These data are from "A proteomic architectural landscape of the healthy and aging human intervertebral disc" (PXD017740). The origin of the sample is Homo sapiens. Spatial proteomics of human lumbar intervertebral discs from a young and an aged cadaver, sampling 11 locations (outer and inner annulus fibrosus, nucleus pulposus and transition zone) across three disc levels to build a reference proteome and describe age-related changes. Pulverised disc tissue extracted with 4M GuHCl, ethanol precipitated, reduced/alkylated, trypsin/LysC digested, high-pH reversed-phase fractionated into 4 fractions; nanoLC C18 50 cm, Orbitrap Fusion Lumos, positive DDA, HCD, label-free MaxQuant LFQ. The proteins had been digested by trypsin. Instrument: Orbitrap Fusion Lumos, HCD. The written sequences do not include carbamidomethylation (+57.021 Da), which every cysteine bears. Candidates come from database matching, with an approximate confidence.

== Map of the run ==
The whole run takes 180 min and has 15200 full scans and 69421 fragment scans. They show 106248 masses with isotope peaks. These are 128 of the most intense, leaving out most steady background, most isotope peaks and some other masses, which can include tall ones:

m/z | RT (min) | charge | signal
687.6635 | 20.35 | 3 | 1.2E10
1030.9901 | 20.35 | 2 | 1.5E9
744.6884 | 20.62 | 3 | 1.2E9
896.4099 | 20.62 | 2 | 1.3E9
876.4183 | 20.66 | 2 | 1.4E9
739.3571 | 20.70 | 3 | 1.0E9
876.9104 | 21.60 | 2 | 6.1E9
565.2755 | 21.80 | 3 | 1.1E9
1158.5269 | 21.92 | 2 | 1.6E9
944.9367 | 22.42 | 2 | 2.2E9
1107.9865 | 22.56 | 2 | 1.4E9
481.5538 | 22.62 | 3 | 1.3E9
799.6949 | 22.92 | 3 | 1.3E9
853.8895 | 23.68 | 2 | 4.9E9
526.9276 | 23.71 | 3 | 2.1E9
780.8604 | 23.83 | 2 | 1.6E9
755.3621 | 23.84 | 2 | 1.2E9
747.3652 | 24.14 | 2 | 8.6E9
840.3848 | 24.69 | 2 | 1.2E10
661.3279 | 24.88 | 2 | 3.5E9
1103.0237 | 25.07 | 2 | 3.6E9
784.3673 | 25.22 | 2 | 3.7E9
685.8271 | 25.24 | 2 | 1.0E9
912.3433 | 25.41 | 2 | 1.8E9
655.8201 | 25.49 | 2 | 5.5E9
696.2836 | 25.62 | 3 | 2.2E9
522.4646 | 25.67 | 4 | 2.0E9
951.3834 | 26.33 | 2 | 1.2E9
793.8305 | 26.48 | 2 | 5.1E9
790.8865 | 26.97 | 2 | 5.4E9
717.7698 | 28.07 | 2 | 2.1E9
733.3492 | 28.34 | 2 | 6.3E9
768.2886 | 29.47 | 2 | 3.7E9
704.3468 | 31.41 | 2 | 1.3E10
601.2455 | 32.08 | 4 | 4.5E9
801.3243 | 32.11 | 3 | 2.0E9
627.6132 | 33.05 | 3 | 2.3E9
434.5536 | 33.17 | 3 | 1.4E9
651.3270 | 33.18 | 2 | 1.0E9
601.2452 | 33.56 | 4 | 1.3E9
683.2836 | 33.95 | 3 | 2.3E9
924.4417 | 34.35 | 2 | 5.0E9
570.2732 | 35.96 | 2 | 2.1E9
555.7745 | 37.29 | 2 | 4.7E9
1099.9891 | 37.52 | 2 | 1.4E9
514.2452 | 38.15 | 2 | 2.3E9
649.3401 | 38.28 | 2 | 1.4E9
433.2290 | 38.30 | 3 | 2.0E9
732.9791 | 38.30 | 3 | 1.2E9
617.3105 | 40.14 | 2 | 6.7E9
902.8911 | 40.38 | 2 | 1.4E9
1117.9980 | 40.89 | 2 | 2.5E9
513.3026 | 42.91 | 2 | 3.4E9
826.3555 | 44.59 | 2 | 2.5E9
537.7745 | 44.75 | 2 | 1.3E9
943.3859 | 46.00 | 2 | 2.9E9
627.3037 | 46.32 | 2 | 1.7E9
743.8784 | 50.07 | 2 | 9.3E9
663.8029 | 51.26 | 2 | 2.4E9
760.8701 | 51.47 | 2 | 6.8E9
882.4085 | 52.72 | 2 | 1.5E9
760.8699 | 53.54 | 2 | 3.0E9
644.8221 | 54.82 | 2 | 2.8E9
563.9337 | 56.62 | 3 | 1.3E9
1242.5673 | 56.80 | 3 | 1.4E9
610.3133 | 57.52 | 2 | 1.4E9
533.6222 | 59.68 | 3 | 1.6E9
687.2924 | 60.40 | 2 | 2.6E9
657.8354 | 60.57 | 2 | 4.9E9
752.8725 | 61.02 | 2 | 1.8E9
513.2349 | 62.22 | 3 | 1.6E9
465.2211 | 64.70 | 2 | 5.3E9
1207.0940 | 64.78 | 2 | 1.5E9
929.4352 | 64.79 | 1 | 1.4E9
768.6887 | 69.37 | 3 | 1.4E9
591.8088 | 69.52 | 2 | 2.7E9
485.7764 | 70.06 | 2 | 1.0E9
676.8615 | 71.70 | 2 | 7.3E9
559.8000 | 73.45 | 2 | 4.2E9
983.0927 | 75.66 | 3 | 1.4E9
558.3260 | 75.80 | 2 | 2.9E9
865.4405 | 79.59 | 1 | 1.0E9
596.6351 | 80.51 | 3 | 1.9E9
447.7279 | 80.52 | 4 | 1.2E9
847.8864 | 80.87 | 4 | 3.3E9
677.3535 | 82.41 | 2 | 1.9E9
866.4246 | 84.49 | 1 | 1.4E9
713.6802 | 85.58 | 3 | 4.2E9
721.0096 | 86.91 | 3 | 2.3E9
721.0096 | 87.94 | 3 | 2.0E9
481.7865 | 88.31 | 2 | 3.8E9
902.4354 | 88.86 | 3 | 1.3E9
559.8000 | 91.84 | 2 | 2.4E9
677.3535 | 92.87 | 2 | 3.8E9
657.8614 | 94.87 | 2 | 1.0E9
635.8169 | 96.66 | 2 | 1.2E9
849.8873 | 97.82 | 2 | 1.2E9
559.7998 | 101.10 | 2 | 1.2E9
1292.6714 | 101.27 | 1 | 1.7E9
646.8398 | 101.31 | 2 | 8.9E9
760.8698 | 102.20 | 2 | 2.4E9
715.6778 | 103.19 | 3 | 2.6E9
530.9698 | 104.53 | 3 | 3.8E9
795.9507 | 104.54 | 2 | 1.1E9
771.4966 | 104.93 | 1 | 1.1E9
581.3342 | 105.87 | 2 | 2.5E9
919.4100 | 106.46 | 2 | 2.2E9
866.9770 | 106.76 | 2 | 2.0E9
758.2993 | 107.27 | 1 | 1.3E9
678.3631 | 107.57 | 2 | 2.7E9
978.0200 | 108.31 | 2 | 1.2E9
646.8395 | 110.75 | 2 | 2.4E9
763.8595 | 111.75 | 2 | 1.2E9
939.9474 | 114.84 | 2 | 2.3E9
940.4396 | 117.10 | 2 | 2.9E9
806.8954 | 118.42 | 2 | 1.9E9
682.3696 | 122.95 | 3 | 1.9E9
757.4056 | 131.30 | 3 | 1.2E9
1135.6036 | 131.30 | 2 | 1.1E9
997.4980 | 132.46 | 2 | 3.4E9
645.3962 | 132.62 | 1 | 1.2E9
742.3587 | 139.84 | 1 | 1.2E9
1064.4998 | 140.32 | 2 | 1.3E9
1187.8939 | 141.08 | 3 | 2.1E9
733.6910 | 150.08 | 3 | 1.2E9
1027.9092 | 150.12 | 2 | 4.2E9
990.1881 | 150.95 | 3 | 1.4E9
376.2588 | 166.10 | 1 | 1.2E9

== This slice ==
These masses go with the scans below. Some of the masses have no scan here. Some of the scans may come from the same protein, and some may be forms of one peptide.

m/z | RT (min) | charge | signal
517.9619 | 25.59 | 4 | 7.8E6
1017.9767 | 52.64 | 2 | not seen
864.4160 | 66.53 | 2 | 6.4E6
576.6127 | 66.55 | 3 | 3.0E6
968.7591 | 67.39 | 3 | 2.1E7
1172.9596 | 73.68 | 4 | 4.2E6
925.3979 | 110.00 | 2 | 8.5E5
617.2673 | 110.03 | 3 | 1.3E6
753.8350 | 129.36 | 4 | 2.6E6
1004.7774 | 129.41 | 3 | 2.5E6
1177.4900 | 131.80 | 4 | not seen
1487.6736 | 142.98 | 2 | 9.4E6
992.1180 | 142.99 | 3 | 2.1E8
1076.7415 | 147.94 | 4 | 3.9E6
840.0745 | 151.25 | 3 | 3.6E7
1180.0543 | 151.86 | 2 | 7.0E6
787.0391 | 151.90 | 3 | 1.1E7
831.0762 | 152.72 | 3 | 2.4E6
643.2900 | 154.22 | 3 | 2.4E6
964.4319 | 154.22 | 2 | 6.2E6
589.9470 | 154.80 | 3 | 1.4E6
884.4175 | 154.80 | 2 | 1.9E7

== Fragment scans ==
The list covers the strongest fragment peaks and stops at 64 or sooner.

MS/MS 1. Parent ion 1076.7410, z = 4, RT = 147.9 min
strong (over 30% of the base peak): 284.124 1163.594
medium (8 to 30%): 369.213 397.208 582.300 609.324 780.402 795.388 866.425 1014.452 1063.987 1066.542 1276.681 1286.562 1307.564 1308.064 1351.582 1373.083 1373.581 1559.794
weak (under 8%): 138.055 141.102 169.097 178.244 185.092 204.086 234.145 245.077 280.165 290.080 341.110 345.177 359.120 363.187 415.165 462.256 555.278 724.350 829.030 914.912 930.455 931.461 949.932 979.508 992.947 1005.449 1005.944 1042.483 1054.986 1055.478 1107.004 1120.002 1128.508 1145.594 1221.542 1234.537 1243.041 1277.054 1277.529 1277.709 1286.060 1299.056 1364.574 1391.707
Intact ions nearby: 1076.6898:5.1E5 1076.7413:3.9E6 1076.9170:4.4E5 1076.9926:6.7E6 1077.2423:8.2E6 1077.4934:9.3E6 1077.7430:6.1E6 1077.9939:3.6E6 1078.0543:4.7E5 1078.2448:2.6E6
Identified fragments:
m/z 141.102: internal-PA-CO
m/z 169.097: internal-PA
m/z 185.092: internal-PS
m/z 234.145: y2
m/z 245.077: internal-DE
m/z 284.124: internal-PAD
m/z 290.080: b2
m/z 341.110: internal-END-H2O
m/z 345.177: y3-H2O
m/z 359.120: internal-END
m/z 363.187: y3
m/z 369.213: internal-PSLA
m/z 397.208: internal-PADL
m/z 415.165: internal-MPAD
m/z 462.256: y4
m/z 555.278: internal-PSLAAD
m/z 582.300: y11++
m/z 609.324: y5
m/z 724.350: y6
m/z 780.402: y15++
m/z 795.388: y7
m/z 829.030: b20+++
m/z 866.425: y8
m/z 949.932: b15++
m/z 979.508: y9
m/z 1005.449: b16-H2O++
m/z 1005.944: b16-NH3++
m/z 1014.452: b16++
m/z 1054.986: b17-H2O++
m/z 1063.987: b17++
m/z 1066.542: y10
m/z 1120.002: b18-NH3++
m/z 1128.508: b18++
m/z 1163.594: y11
m/z 1234.537: b20-NH3++
m/z 1243.041: b20++
m/z 1276.681: y12
m/z 1299.056: b21-NH3++
m/z 1307.564: b21++
m/z 1308.064: b21++ isotope
m/z 1364.574: b22-NH3++
m/z 1373.083: b22++
m/z 1373.581: b22++ isotope
m/z 1391.707: y13
m/z 1559.794: y15
Top hit: ECCEK[+43.0058]PLLEKSHCIAEVENDEMPADLPSLAADFVESK
Est. probability: 50%
Other candidates: ECCEKPLLEK[+43.0058]SHCIAEVENDEMPADLPSLAADFVESK, 25%
Positional isomers that this scan does not fully resolve.
Protein: Albumin (ALB, P02768), if the peptide is right

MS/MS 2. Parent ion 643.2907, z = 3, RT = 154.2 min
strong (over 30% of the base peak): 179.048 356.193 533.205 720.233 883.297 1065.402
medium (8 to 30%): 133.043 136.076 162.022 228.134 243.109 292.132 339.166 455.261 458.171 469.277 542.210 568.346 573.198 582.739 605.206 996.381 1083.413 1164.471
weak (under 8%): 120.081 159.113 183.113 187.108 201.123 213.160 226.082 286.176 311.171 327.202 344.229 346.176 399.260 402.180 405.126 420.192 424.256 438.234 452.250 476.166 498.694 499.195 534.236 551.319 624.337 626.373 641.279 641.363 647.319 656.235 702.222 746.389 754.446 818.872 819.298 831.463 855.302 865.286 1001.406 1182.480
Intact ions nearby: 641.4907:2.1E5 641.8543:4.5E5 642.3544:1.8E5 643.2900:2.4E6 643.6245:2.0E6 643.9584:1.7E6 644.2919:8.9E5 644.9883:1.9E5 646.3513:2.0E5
Identified fragments:
m/z 133.043: C(cam) immonium
m/z 136.076: Y immonium
m/z 159.113: internal-SV-CO
m/z 179.048: y1
m/z 183.113: internal-LS-H2O
m/z 187.108: internal-SV
m/z 201.123: internal-LS
m/z 213.160: internal-VL
m/z 228.134: internal-LN
m/z 243.109: internal-NQ
m/z 286.176: internal-SVV
m/z 292.132: y2
m/z 327.202: internal-VLN
m/z 356.193: internal-LNQ
m/z 399.260: internal-LSVV
m/z 402.180: y3-H2O
m/z 405.126: b3
m/z 420.192: y3
m/z 455.261: internal-VLNQ
m/z 458.171: internal-PCAE
m/z 469.277: internal-LNQL
m/z 476.166: b4
m/z 534.236: y4
m/z 573.198: internal-PCAED
m/z 605.206: b5
m/z 647.319: y5
m/z 656.235: b6-CH4SO
m/z 702.222: b6-H2O
m/z 720.233: b6
m/z 746.389: y6
m/z 819.298: b7-CH4SO
m/z 855.302: a7
m/z 865.286: b7-H2O
m/z 883.297: b7
m/z 996.381: b8
m/z 1065.402: b9-H2O
m/z 1083.413: b9
m/z 1164.471: b10-H2O
m/z 1182.480: b10
Top hit: M[+15.9949]PCAEDYLSVVLNQLC
Est. probability: 90%
Other candidates: MP[+15.9949]CAEDYLSVVLNQLC, 10%
Positional isomers that this scan does not fully resolve.
Protein: Albumin (ALB, P02768)

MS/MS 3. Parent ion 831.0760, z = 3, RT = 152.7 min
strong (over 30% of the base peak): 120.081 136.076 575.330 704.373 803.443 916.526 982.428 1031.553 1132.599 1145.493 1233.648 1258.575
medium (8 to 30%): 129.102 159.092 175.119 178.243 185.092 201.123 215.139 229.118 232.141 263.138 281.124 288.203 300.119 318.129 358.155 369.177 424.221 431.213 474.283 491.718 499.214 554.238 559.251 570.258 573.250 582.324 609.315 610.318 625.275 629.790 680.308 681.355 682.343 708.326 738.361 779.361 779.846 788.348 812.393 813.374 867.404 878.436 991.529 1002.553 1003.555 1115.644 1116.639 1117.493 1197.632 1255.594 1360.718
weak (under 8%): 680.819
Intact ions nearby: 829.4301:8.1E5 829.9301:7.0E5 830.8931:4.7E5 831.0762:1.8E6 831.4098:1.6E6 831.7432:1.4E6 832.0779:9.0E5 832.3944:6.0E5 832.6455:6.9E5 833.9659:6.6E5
Identified fragments:
m/z 136.076: Y immonium
m/z 159.092: W immonium
m/z 175.119: y1
m/z 201.123: internal-DL-CO
m/z 215.139: internal-LT
m/z 229.118: internal-DL
m/z 288.203: y2
m/z 300.119: internal-TTD-H2O
m/z 318.129: internal-TTD
m/z 431.213: internal-LTTD
m/z 474.283: y3
m/z 491.718: b9++
m/z 554.238: b5
m/z 573.250: b10++
m/z 575.330: y4
m/z 625.275: b6
m/z 629.790: b11++
m/z 704.373: y5
m/z 738.361: b7
m/z 788.348: b14++
m/z 803.443: y6
m/z 867.404: b8
m/z 916.526: y7
m/z 982.428: b9
m/z 1031.553: y8
m/z 1117.493: a10
m/z 1132.599: y9
m/z 1145.493: b10
m/z 1233.648: y10
m/z 1258.575: b11
Top hit: MGDHLALEDYLTTDLVETWLR
Est. probability: 99%
Other candidates: none in contention
Protein: Protein Z-dependent protease inhibitor (SERPINA10, Q9UK55)

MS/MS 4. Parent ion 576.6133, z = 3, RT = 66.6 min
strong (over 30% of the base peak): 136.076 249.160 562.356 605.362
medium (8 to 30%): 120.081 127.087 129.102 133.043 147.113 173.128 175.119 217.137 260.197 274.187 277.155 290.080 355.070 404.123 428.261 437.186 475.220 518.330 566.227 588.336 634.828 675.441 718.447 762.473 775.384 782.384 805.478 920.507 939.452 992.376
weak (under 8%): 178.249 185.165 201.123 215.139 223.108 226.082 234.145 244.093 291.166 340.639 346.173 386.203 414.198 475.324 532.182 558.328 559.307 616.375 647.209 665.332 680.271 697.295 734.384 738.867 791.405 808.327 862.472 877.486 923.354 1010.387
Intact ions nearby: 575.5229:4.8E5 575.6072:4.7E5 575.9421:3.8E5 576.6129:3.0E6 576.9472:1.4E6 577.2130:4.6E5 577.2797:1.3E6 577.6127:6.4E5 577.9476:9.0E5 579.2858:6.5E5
Identified fragments:
m/z 129.102: y1-H2O
m/z 133.043: C(cam) immonium
m/z 136.076: Y immonium
m/z 147.113: y1
m/z 173.128: internal-SI-CO
m/z 201.123: internal-SI
m/z 226.082: internal-EN-H2O
m/z 244.093: internal-EN
m/z 249.160: a2
m/z 260.197: y2
m/z 277.155: b2
m/z 290.080: internal-CE
m/z 346.173: internal-SSK[+43.0058]
m/z 404.123: internal-CEN
m/z 437.186: b3
m/z 518.330: y4
m/z 532.182: internal-CENQ
m/z 566.227: b4
m/z 588.336: y5-NH3
m/z 605.362: y5
m/z 680.271: b5
m/z 718.447: y6
m/z 805.478: y7
m/z 808.327: b6
m/z 920.507: y8
m/z 923.354: b7
m/z 992.376: b8-H2O
m/z 1010.387: b8
Top hit: YICENQDSISSK[+43.0058]LK
Est. probability: 90%
Other candidates: none in contention
Protein: Albumin (ALB, P02768)

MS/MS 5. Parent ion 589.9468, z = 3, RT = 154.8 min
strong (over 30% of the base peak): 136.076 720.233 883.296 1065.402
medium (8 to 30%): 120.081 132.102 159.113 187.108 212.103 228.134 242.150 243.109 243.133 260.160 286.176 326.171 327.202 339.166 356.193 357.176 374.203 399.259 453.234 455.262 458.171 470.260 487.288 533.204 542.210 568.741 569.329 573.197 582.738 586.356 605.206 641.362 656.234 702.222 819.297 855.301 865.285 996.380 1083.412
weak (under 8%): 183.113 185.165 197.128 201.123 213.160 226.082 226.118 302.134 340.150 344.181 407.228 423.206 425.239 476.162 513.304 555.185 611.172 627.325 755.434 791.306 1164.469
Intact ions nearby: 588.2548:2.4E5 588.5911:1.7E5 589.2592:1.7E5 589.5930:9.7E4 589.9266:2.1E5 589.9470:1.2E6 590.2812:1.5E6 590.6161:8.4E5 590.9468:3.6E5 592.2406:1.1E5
Relative to scan 2, the neutral mass is about 160.03 Da lighter. The peaks in common include scan 2's b4, b5, b6, b7, b8 and b9. Moved by the same mass: that scan's y2 to 132.102 (y1 here), y3 to 260.160 (y2 here), y4 to 374.203 (y3 here), y5 to 487.288 (y4 here), y6 to 586.356 (y5 here).
Identified fragments:
m/z 132.102: y1
m/z 136.076: Y immonium
m/z 159.113: internal-SV-CO
m/z 183.113: internal-LS-H2O
m/z 185.165: internal-VL-CO
m/z 187.108: internal-SV
m/z 201.123: internal-LS
m/z 213.160: internal-VL
m/z 228.134: internal-LN
m/z 242.150: y2-H2O
m/z 243.109: internal-NQ
m/z 243.133: y2-NH3
m/z 260.160: y2
m/z 286.176: internal-SVV
m/z 327.202: internal-VLN
m/z 356.193: y3-H2O
m/z 357.176: y3-NH3
m/z 374.203: y3
m/z 399.259: internal-LSVV
m/z 455.262: internal-VLNQ
m/z 458.171: internal-PCAE
m/z 470.260: y4-NH3
m/z 476.162: b4
m/z 487.288: y4
m/z 569.329: y5-NH3
m/z 573.197: internal-PCAED
m/z 586.356: y5
m/z 605.206: b5
m/z 656.234: b6-CH4SO
m/z 702.222: b6-H2O
m/z 720.233: b6
m/z 755.434: y7-NH3
m/z 819.297: b7-CH4SO
m/z 855.301: a7
m/z 865.285: b7-H2O
m/z 883.296: b7
m/z 996.380: b8
m/z 1065.402: b9-H2O
m/z 1083.412: b9
m/z 1164.469: b10-H2O
Top hit: M[+15.9949]PCAEDYLSVVLNQL
Est. probability: 90%
Other candidates: MP[+15.9949]CAEDYLSVVLNQL, 10%
Positional isomers that this scan does not fully resolve.
Protein: Albumin (ALB, P02768)

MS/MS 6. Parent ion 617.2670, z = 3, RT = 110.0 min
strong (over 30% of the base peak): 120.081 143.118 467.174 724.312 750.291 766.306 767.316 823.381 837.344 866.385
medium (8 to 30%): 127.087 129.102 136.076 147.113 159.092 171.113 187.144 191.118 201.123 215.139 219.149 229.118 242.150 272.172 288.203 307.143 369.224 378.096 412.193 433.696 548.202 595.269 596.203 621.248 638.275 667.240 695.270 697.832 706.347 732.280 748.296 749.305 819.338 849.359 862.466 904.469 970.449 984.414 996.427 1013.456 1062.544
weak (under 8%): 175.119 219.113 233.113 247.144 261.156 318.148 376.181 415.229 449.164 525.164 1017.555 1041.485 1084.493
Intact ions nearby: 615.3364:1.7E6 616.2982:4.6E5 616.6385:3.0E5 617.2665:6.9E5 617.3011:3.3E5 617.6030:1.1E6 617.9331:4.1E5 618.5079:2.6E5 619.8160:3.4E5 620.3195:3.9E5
Identified fragments:
m/z 120.081: F immonium
m/z 129.102: y1-H2O
m/z 143.118: a2
m/z 147.113: y1
m/z 171.113: b2
m/z 191.118: internal-FA-CO
m/z 201.123: internal-VE-CO
m/z 219.113: internal-FA
m/z 219.149: internal-FV-CO
m/z 229.118: internal-VE
m/z 247.144: internal-FV
m/z 307.143: y2
m/z 318.148: b3
m/z 378.096: internal-M[+15.9949]DD
m/z 433.696: y6++
m/z 449.164: y3-H2O
m/z 467.174: y3
m/z 525.164: internal-M[+15.9949]DDF
m/z 548.202: b5
m/z 621.248: y4-NH3
m/z 638.275: y4
m/z 695.270: b6
m/z 748.296: b7-H2O
m/z 749.305: y5-H2O
m/z 750.291: y5-NH3
m/z 766.306: b7
m/z 767.316: y5
m/z 819.338: b8-H2O
m/z 837.344: b8
m/z 849.359: y6-NH3
m/z 866.385: y6
m/z 984.414: b9
m/z 996.427: y7-NH3
m/z 1013.456: y7
m/z 1084.493: y8
Top hit: AVM[+15.9949]DDFAAFVEK[+43.0058]CCK
Est. probability: 90%
Other candidates: none in contention
Protein: Albumin (ALB, P02768)

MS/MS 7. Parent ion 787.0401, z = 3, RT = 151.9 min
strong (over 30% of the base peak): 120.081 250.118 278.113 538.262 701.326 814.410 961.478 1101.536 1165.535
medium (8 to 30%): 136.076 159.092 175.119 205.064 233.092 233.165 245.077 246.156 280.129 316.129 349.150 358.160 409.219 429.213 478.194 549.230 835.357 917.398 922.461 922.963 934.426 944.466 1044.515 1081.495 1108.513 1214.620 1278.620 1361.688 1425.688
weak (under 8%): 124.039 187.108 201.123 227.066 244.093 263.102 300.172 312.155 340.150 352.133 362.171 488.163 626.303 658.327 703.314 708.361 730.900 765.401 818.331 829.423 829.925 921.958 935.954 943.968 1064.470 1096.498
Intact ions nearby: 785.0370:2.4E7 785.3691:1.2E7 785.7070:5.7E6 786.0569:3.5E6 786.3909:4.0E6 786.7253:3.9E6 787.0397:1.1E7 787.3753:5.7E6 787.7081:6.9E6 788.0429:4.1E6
Identified fragments:
m/z 120.081: F immonium
m/z 136.076: Y immonium
m/z 175.119: y1
m/z 205.064: internal-GM[+15.9949]
m/z 246.156: y2
m/z 250.118: a2
m/z 278.113: b2
m/z 349.150: b3
m/z 352.133: internal-GM[+15.9949]F
m/z 362.171: internal-DVF
m/z 409.219: y3
m/z 478.194: b4
m/z 538.262: y4
m/z 549.230: b5
m/z 626.303: b11++
m/z 701.326: y5
m/z 814.410: y6
m/z 818.331: b7-NH3
m/z 835.357: b7
m/z 917.398: b8-NH3
m/z 934.426: b8
m/z 961.478: y7
m/z 1044.515: y8-CH4SO
m/z 1064.470: b9-NH3
m/z 1081.495: b9
m/z 1101.536: y9-CH4SO
m/z 1108.513: y8
m/z 1165.535: y9
m/z 1214.620: y10-CH4SO
m/z 1278.620: y10
m/z 1361.688: y11-CH4SO
m/z 1425.688: y11
Top hit: NYAEAK[+43.0058]DVFLGM[+15.9949]FLYEYAR
Est. probability: 90%
Other candidates: none in contention
Protein: Albumin (ALB, P02768)

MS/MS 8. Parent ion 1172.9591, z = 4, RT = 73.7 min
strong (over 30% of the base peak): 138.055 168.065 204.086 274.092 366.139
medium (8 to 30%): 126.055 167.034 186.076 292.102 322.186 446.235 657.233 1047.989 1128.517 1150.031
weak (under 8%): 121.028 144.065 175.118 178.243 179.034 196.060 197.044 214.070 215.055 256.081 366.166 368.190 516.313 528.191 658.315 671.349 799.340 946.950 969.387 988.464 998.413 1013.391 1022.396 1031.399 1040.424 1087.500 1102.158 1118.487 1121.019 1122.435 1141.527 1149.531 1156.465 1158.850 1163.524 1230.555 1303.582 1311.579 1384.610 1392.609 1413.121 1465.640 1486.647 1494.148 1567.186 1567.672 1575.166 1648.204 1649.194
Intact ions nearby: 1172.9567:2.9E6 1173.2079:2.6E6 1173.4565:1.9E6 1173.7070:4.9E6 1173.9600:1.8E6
Identified fragments: no ion series assigned
Top hit: no confident match

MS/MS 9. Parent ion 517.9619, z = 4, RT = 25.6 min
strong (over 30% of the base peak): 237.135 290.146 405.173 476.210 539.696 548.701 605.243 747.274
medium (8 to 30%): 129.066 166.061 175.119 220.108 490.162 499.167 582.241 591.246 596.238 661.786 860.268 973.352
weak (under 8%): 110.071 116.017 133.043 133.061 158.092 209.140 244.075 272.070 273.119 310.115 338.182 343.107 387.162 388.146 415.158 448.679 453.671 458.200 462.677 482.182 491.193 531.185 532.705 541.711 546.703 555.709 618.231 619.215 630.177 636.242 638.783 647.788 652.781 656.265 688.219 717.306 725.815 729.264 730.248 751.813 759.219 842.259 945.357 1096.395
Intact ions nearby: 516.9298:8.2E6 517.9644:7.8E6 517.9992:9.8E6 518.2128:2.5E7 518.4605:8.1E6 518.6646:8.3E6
Identified fragments:
m/z 110.071: H immonium
m/z 133.043: C(cam) immonium
m/z 158.092: y1-NH3
m/z 175.119: y1
m/z 209.140: a2
m/z 237.135: b2
m/z 244.075: internal-E[-18.0106]C-CO
m/z 272.070: internal-E[-18.0106]C
m/z 273.119: y2-NH3
m/z 290.146: y2
m/z 310.115: y5-NH3++
m/z 338.182: b3
m/z 343.107: internal-E[-18.0106]CA
m/z 387.162: y3-H2O
m/z 388.146: y3-NH3
m/z 405.173: y3
m/z 453.671: b7-H2O++
m/z 458.200: y4-H2O
m/z 462.677: b7++
m/z 476.210: y4
m/z 482.182: b8-H2O++
m/z 539.696: b9-H2O++
m/z 548.701: b9++
m/z 596.238: b10-H2O++
m/z 605.243: b10++
m/z 618.231: y5-H2O
m/z 619.215: y5-NH3
m/z 636.242: y5
m/z 652.781: b11-H2O++
m/z 661.786: b11++
m/z 717.306: b12++
m/z 729.264: y6-H2O
m/z 730.248: y6-NH3
m/z 747.274: y6
m/z 1096.395: b9
Top hit: VHTECCHGDLLE[-18.0106]CADDR
Est. probability: 90%
Other candidates: none in contention
Protein: Albumin (ALB, P02768)

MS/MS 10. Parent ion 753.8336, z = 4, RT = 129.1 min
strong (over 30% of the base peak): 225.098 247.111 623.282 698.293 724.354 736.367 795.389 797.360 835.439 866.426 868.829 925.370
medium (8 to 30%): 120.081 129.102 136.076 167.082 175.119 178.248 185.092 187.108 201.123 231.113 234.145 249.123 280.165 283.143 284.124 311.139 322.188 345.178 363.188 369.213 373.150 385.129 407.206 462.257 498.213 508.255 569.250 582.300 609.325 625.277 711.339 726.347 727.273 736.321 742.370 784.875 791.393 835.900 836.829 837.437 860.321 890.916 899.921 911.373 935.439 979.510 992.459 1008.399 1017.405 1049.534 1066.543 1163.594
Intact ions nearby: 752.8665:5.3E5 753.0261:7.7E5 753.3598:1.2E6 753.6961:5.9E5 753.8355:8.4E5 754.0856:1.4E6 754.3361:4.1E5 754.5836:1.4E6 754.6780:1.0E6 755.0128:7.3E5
Identified fragments:
m/z 120.081: F immonium
m/z 129.102: y1-H2O
m/z 167.082: internal-PS-H2O
m/z 185.092: internal-PS
m/z 201.123: internal-SL
m/z 225.098: b2
m/z 234.145: y2
m/z 284.124: internal-PAD
m/z 345.178: y3-H2O
m/z 363.188: y3
m/z 369.213: internal-PSLA
m/z 385.129: b3
m/z 462.257: y4
m/z 498.213: b4
m/z 569.250: b5
m/z 582.300: y11++
m/z 609.325: y5
m/z 698.293: b6
m/z 724.354: y6
m/z 727.273: b12++
m/z 795.389: y7
m/z 797.360: b7
m/z 860.321: b15-NH3++
m/z 866.426: y8
m/z 868.829: b15++
m/z 925.370: b16++
m/z 979.510: y9
m/z 1008.399: b18-H2O++
m/z 1017.405: b18++
m/z 1066.543: y10
m/z 1163.594: y11
Top hit: SHCIAEVENDEM[+15.9949]PADLPSLAADFVESK with a sodium ion in place of a proton (+21.982 Da); the site is not settled
Est. probability: 85%
Other candidates: none in contention
Protein: Albumin (ALB, P02768)

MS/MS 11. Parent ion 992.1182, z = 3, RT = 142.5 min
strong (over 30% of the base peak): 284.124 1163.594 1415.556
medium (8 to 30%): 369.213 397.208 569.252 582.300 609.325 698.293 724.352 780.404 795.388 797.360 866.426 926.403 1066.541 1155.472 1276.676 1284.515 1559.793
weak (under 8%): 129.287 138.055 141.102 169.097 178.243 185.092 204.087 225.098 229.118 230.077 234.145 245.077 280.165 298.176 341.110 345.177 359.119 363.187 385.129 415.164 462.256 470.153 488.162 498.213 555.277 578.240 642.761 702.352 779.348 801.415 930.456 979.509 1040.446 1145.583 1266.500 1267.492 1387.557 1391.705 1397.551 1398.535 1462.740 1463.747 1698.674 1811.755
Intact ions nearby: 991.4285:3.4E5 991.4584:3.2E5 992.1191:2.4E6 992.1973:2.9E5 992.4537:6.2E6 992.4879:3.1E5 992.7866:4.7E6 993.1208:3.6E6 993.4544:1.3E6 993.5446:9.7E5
Compared with scan 10, this peptide measures about 37.97 Da lighter. The peaks in common include scan 10's y5, y6, y7, y8, y9, y10, y11 and y11++.
Identified fragments:
m/z 141.102: internal-PA-CO
m/z 169.097: internal-PA
m/z 185.092: internal-PS
m/z 225.098: b2
m/z 229.118: internal-EV
m/z 230.077: internal-ND
m/z 234.145: y2
m/z 245.077: internal-DE
m/z 280.165: internal-LPS-H2O
m/z 284.124: internal-PAD
m/z 298.176: internal-LPS
m/z 341.110: internal-END-H2O
m/z 345.177: y3-H2O
m/z 359.119: internal-END
m/z 363.187: y3
m/z 369.213: internal-PSLA
m/z 385.129: b3
m/z 397.208: internal-PADL
m/z 415.164: internal-MPAD
m/z 462.256: y4
m/z 488.162: internal-ENDE
m/z 498.213: b4
m/z 555.277: internal-PSLAAD
m/z 569.252: b5
m/z 578.240: b10++
m/z 582.300: y11++
m/z 609.325: y5
m/z 642.761: b11++
m/z 698.293: b6
m/z 724.352: y6
m/z 779.348: b7-H2O
m/z 780.404: y15++
m/z 795.388: y7
m/z 797.360: b7
m/z 866.426: y8
m/z 926.403: b8
m/z 979.509: y9
m/z 1040.446: b9
m/z 1066.541: y10
m/z 1145.583: y11-H2O
m/z 1155.472: b10
m/z 1163.594: y11
m/z 1266.500: b11-H2O
m/z 1267.492: b11-NH3
m/z 1276.676: y12
m/z 1284.515: b11
m/z 1387.557: a12
m/z 1391.705: y13
m/z 1397.551: b12-H2O
m/z 1398.535: b12-NH3
m/z 1415.556: b12
m/z 1462.740: y14
m/z 1463.747: y14 isotope
m/z 1559.793: y15
m/z 1698.674: b15
m/z 1811.755: b16
Top hit: SHCIAEVENDEMPADLPSLAADFVESK
Est. probability: 99%
Other candidates: none in contention
Protein: Albumin (ALB, P02768)

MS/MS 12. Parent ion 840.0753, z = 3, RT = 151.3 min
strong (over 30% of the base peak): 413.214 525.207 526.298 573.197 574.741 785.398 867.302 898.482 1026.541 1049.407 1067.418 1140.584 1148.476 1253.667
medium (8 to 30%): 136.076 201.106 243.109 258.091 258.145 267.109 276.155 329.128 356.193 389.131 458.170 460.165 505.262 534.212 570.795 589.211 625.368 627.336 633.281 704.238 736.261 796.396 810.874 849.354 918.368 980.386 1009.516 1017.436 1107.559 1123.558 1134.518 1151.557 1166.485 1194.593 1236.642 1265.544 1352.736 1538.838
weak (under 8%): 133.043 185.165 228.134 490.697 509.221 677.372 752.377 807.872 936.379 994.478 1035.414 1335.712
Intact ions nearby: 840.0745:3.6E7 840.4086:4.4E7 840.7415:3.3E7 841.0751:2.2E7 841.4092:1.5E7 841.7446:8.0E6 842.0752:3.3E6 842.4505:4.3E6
Identified fragments:
m/z 133.043: C(cam) immonium
m/z 136.076: Y immonium
m/z 201.106: a2
m/z 228.134: internal-LN
m/z 243.109: internal-NQ
m/z 258.145: y2-H2O
m/z 267.109: internal-HE
m/z 276.155: y2
m/z 356.193: internal-LNQ
m/z 389.131: b3
m/z 413.214: y3
m/z 460.165: b4
m/z 505.262: y8-NH3++
m/z 526.298: y4
m/z 570.795: y9++
m/z 589.211: b5
m/z 625.368: y5
m/z 627.336: y10++
m/z 704.238: b6
m/z 785.398: y6
m/z 867.302: b7
m/z 898.482: y7
m/z 980.386: b8
m/z 1009.516: y8-NH3
m/z 1026.541: y8
m/z 1049.407: b9-H2O
m/z 1067.418: b9
m/z 1123.558: y9-NH3
m/z 1140.584: y9
m/z 1148.476: b10-H2O
m/z 1166.485: b10
m/z 1236.642: y10-NH3
m/z 1253.667: y10
m/z 1265.544: b11
m/z 1335.712: y11-NH3
m/z 1352.736: y11
m/z 1538.838: y13
Top hit: PMCAEDYLSVVLNQLCVLHEK
Est. probability: 60%
Other candidates: MPCAEDYLSVVLNQLCVLHEK, 15%
The peaks leave doubt about the order of one residue pair.

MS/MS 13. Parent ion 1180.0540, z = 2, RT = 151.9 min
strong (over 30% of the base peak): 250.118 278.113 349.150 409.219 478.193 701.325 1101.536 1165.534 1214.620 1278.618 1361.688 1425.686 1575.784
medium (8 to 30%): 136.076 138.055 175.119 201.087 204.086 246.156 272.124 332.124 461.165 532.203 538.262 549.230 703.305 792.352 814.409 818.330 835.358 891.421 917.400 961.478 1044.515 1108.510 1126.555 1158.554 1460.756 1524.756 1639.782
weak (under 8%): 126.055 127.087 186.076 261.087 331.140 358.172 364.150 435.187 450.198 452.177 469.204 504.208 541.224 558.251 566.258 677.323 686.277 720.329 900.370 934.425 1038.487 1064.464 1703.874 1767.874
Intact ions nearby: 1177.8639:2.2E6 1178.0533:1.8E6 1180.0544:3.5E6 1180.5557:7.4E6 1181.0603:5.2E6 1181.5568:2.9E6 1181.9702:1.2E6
The same neutral mass as scan 7, at another charge and at about the same time. The peaks in common include scan 7's y4, y5, y6, y7, y8, y9, y10 and y11.
Identified fragments:
m/z 136.076: Y immonium
m/z 175.119: y1
m/z 201.087: internal-AE
m/z 246.156: y2
m/z 250.118: a2
m/z 261.087: b2-NH3
m/z 272.124: internal-AEA
m/z 278.113: b2
m/z 331.140: b3-H2O
m/z 332.124: b3-NH3
m/z 349.150: b3
m/z 358.172: internal-AK[+43.0058]D
m/z 364.150: internal-YAE
m/z 409.219: y3
m/z 435.187: internal-YAEA
m/z 450.198: a4
m/z 461.165: b4-NH3
m/z 478.193: b4
m/z 532.203: b5-NH3
m/z 538.262: y4
m/z 549.230: b5
m/z 701.325: y5
m/z 703.305: b6-NH3
m/z 720.329: b6
m/z 814.409: y6
m/z 818.330: b7-NH3
m/z 835.358: b7
m/z 917.400: b8-NH3
m/z 934.425: b8
m/z 961.478: y7
m/z 1044.515: y8-CH4SO
m/z 1064.464: b9-NH3
m/z 1101.536: y9-CH4SO
m/z 1108.510: y8
m/z 1165.534: y9
m/z 1214.620: y10-CH4SO
m/z 1278.618: y10
m/z 1361.688: y11-CH4SO
m/z 1425.686: y11
m/z 1460.756: y12-CH4SO
m/z 1524.756: y12
m/z 1575.784: y13-CH4SO
m/z 1639.782: y13
Top hit: NYAEAK[+43.0058]DVFLGM[+15.9949]FLYEYAR
Est. probability: 90%
Other candidates: none in contention
Protein: Albumin (ALB, P02768)

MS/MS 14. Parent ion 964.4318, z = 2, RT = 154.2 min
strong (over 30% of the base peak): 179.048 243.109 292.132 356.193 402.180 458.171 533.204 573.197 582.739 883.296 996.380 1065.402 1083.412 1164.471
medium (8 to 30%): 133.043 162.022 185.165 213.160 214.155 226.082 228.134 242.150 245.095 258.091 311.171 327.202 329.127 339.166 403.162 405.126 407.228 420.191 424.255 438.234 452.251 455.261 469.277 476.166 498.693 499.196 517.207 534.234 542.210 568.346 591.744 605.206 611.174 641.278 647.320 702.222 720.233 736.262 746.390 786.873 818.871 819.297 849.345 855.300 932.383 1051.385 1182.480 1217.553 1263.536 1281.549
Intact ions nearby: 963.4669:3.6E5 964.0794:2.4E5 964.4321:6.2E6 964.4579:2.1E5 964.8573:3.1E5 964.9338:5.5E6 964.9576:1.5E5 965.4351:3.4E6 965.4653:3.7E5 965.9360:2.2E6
Same neutral mass as scan 2, in a different charge state and at about the same time. The peaks in common include scan 2's b9, b10, y1, y2, y3, y4, y5 and y6.
Identified fragments:
m/z 133.043: C(cam) immonium
m/z 179.048: y1
m/z 185.165: internal-VL-CO
m/z 213.160: internal-VL
m/z 214.155: internal-QL-CO
m/z 228.134: internal-LN
m/z 242.150: internal-QL
m/z 243.109: internal-NQ
m/z 245.095: b2
m/z 258.091: internal-PC
m/z 292.132: y2
m/z 327.202: internal-VLN
m/z 329.127: internal-PCA
m/z 356.193: internal-LNQ
m/z 402.180: y3-H2O
m/z 403.162: y3-NH3
m/z 405.126: b3
m/z 420.191: y3
m/z 455.261: internal-VLNQ
m/z 458.171: internal-PCAE
m/z 469.277: internal-LNQL
m/z 476.166: b4
m/z 517.207: y4-NH3
m/z 534.234: y4
m/z 573.197: internal-PCAED
m/z 605.206: b5
m/z 647.320: y5
m/z 702.222: b6-H2O
m/z 720.233: b6
m/z 736.262: internal-PCAEDY
m/z 746.390: y6
m/z 819.297: b7-CH4SO
m/z 855.300: a7
m/z 883.296: b7
m/z 932.383: b8-CH4SO
m/z 996.380: b8
m/z 1065.402: b9-H2O
m/z 1083.412: b9
m/z 1164.471: b10-H2O
m/z 1182.480: b10
m/z 1217.553: b11-CH4SO
m/z 1263.536: b11-H2O
m/z 1281.549: b11
Top hit: M[+15.9949]PCAEDYLSVVLNQLC
Est. probability: 90%
Other candidates: MP[+15.9949]CAEDYLSVVLNQLC, 10%
Positional isomers that this scan does not fully resolve.
Protein: Albumin (ALB, P02768)

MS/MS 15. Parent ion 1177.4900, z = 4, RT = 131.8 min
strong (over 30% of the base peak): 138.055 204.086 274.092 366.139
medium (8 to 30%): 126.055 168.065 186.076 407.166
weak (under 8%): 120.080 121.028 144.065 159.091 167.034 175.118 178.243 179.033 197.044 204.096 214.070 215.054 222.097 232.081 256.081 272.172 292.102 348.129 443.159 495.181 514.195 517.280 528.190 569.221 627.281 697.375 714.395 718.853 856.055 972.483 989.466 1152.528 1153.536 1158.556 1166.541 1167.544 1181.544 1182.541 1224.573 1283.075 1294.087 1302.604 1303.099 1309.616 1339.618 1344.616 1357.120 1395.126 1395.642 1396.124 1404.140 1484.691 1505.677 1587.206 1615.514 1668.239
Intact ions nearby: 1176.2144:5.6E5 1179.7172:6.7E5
Identified fragments: no ion series assigned
Top hit: unidentified

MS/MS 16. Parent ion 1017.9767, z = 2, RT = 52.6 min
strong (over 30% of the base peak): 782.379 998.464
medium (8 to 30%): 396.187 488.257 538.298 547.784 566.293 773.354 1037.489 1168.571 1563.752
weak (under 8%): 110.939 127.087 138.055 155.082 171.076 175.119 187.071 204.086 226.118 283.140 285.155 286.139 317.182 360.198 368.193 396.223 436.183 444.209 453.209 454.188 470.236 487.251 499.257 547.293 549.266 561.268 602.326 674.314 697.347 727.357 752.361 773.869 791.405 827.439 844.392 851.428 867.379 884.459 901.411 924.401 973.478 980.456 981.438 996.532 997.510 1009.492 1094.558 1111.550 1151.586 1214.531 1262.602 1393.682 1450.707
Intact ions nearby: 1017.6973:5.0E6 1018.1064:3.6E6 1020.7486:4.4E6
Identified fragments:
m/z 127.087: internal-GP-CO
m/z 155.082: internal-GP
m/z 171.076: internal-P[+15.9949]G
m/z 175.119: y1
m/z 187.071: internal-GE
m/z 226.118: internal-PQ
m/z 283.140: internal-GPQ
m/z 286.139: b3
m/z 360.198: y3
m/z 396.187: internal-P[+15.9949]GPQ
m/z 396.223: internal-PQGL
m/z 453.209: internal-P[+15.9949]GPQG
m/z 454.188: b5-H2O
m/z 488.257: y4
m/z 566.293: internal-P[+15.9949]GPQGL
m/z 697.347: y14++
m/z 773.354: y7
m/z 773.869: y16-NH3++
m/z 782.379: y16++
m/z 844.392: y8
m/z 867.379: b9
m/z 901.411: y9
m/z 924.401: b10
m/z 980.456: y10-H2O
m/z 981.438: y10-NH3
m/z 998.464: y10
m/z 1009.492: a11
m/z 1037.489: b11
m/z 1111.550: y11
m/z 1168.571: y12
m/z 1262.602: b14
m/z 1393.682: y14
m/z 1450.707: y15
m/z 1563.752: y16
Top hit: GLDGEP[+15.9949]GPQGLPGAP[+15.9949]GDQGQR
Est. probability: 75%
Other candidates: none in contention
Protein: Collagen alpha-1(IX) chain (COL9A1, P20849), if the peptide is right

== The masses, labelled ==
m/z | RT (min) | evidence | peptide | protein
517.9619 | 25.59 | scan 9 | VHTECCHGDLLE[-18.0106]CADDR | ALB
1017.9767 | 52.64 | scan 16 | GLDGEP[+15.9949]GPQGLPGAP[+15.9949]GDQGQR (uncertain) | COL9A1, if the peptide is right
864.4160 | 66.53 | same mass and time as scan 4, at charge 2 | YICENQDSISSK[+43.0058]LK | ALB
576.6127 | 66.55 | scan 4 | YICENQDSISSK[+43.0058]LK | ALB
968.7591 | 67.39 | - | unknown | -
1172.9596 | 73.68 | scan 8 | unknown | -
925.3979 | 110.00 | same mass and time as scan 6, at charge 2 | AVM[+15.9949]DDFAAFVEK[+43.0058]CCK | ALB
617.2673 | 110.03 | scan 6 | AVM[+15.9949]DDFAAFVEK[+43.0058]CCK | ALB
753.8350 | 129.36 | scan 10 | SHCIAEVENDEM[+15.9949]PADLPSLAADFVESK with a sodium ion in place of a proton (+21.982 Da) (unlocalised) | ALB
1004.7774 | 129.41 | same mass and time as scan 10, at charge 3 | SHCIAEVENDEM[+15.9949]PADLPSLAADFVESK with a sodium ion in place of a proton (+21.982 Da) (unlocalised) | ALB
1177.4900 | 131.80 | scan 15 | unknown | -
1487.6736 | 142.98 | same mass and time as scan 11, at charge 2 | SHCIAEVENDEMPADLPSLAADFVESK | ALB
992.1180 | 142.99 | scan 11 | SHCIAEVENDEMPADLPSLAADFVESK | ALB
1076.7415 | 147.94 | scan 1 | ECCEK[+43.0058]PLLEKSHCIAEVENDEMPADLPSLAADFVESK (uncertain) | ALB, if the peptide is right
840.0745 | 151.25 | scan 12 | PMCAEDYLSVVLNQLCVLHEK (uncertain) | -
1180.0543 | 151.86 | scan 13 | NYAEAK[+43.0058]DVFLGM[+15.9949]FLYEYAR | ALB
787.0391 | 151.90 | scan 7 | NYAEAK[+43.0058]DVFLGM[+15.9949]FLYEYAR | ALB
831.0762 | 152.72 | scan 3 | MGDHLALEDYLTTDLVETWLR | SERPINA10
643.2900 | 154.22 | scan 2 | M[+15.9949]PCAEDYLSVVLNQLC (site uncertain) | ALB
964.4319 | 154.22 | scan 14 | M[+15.9949]PCAEDYLSVVLNQLC (site uncertain) | ALB
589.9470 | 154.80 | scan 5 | M[+15.9949]PCAEDYLSVVLNQL (site uncertain) | ALB
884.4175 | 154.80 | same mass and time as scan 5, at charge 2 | M[+15.9949]PCAEDYLSVVLNQL (site uncertain) | ALB

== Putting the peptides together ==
- Scans 2, 4, 5, 6, 7, 9, 10, 11, 13 and 14: 7 peptides of Albumin (ALB, P02768). These scans cover residues 265-281, 287-300, 311-337, 342-360, 470-485 and 570-584 of its 609 residues. Scan 1 may belong here too.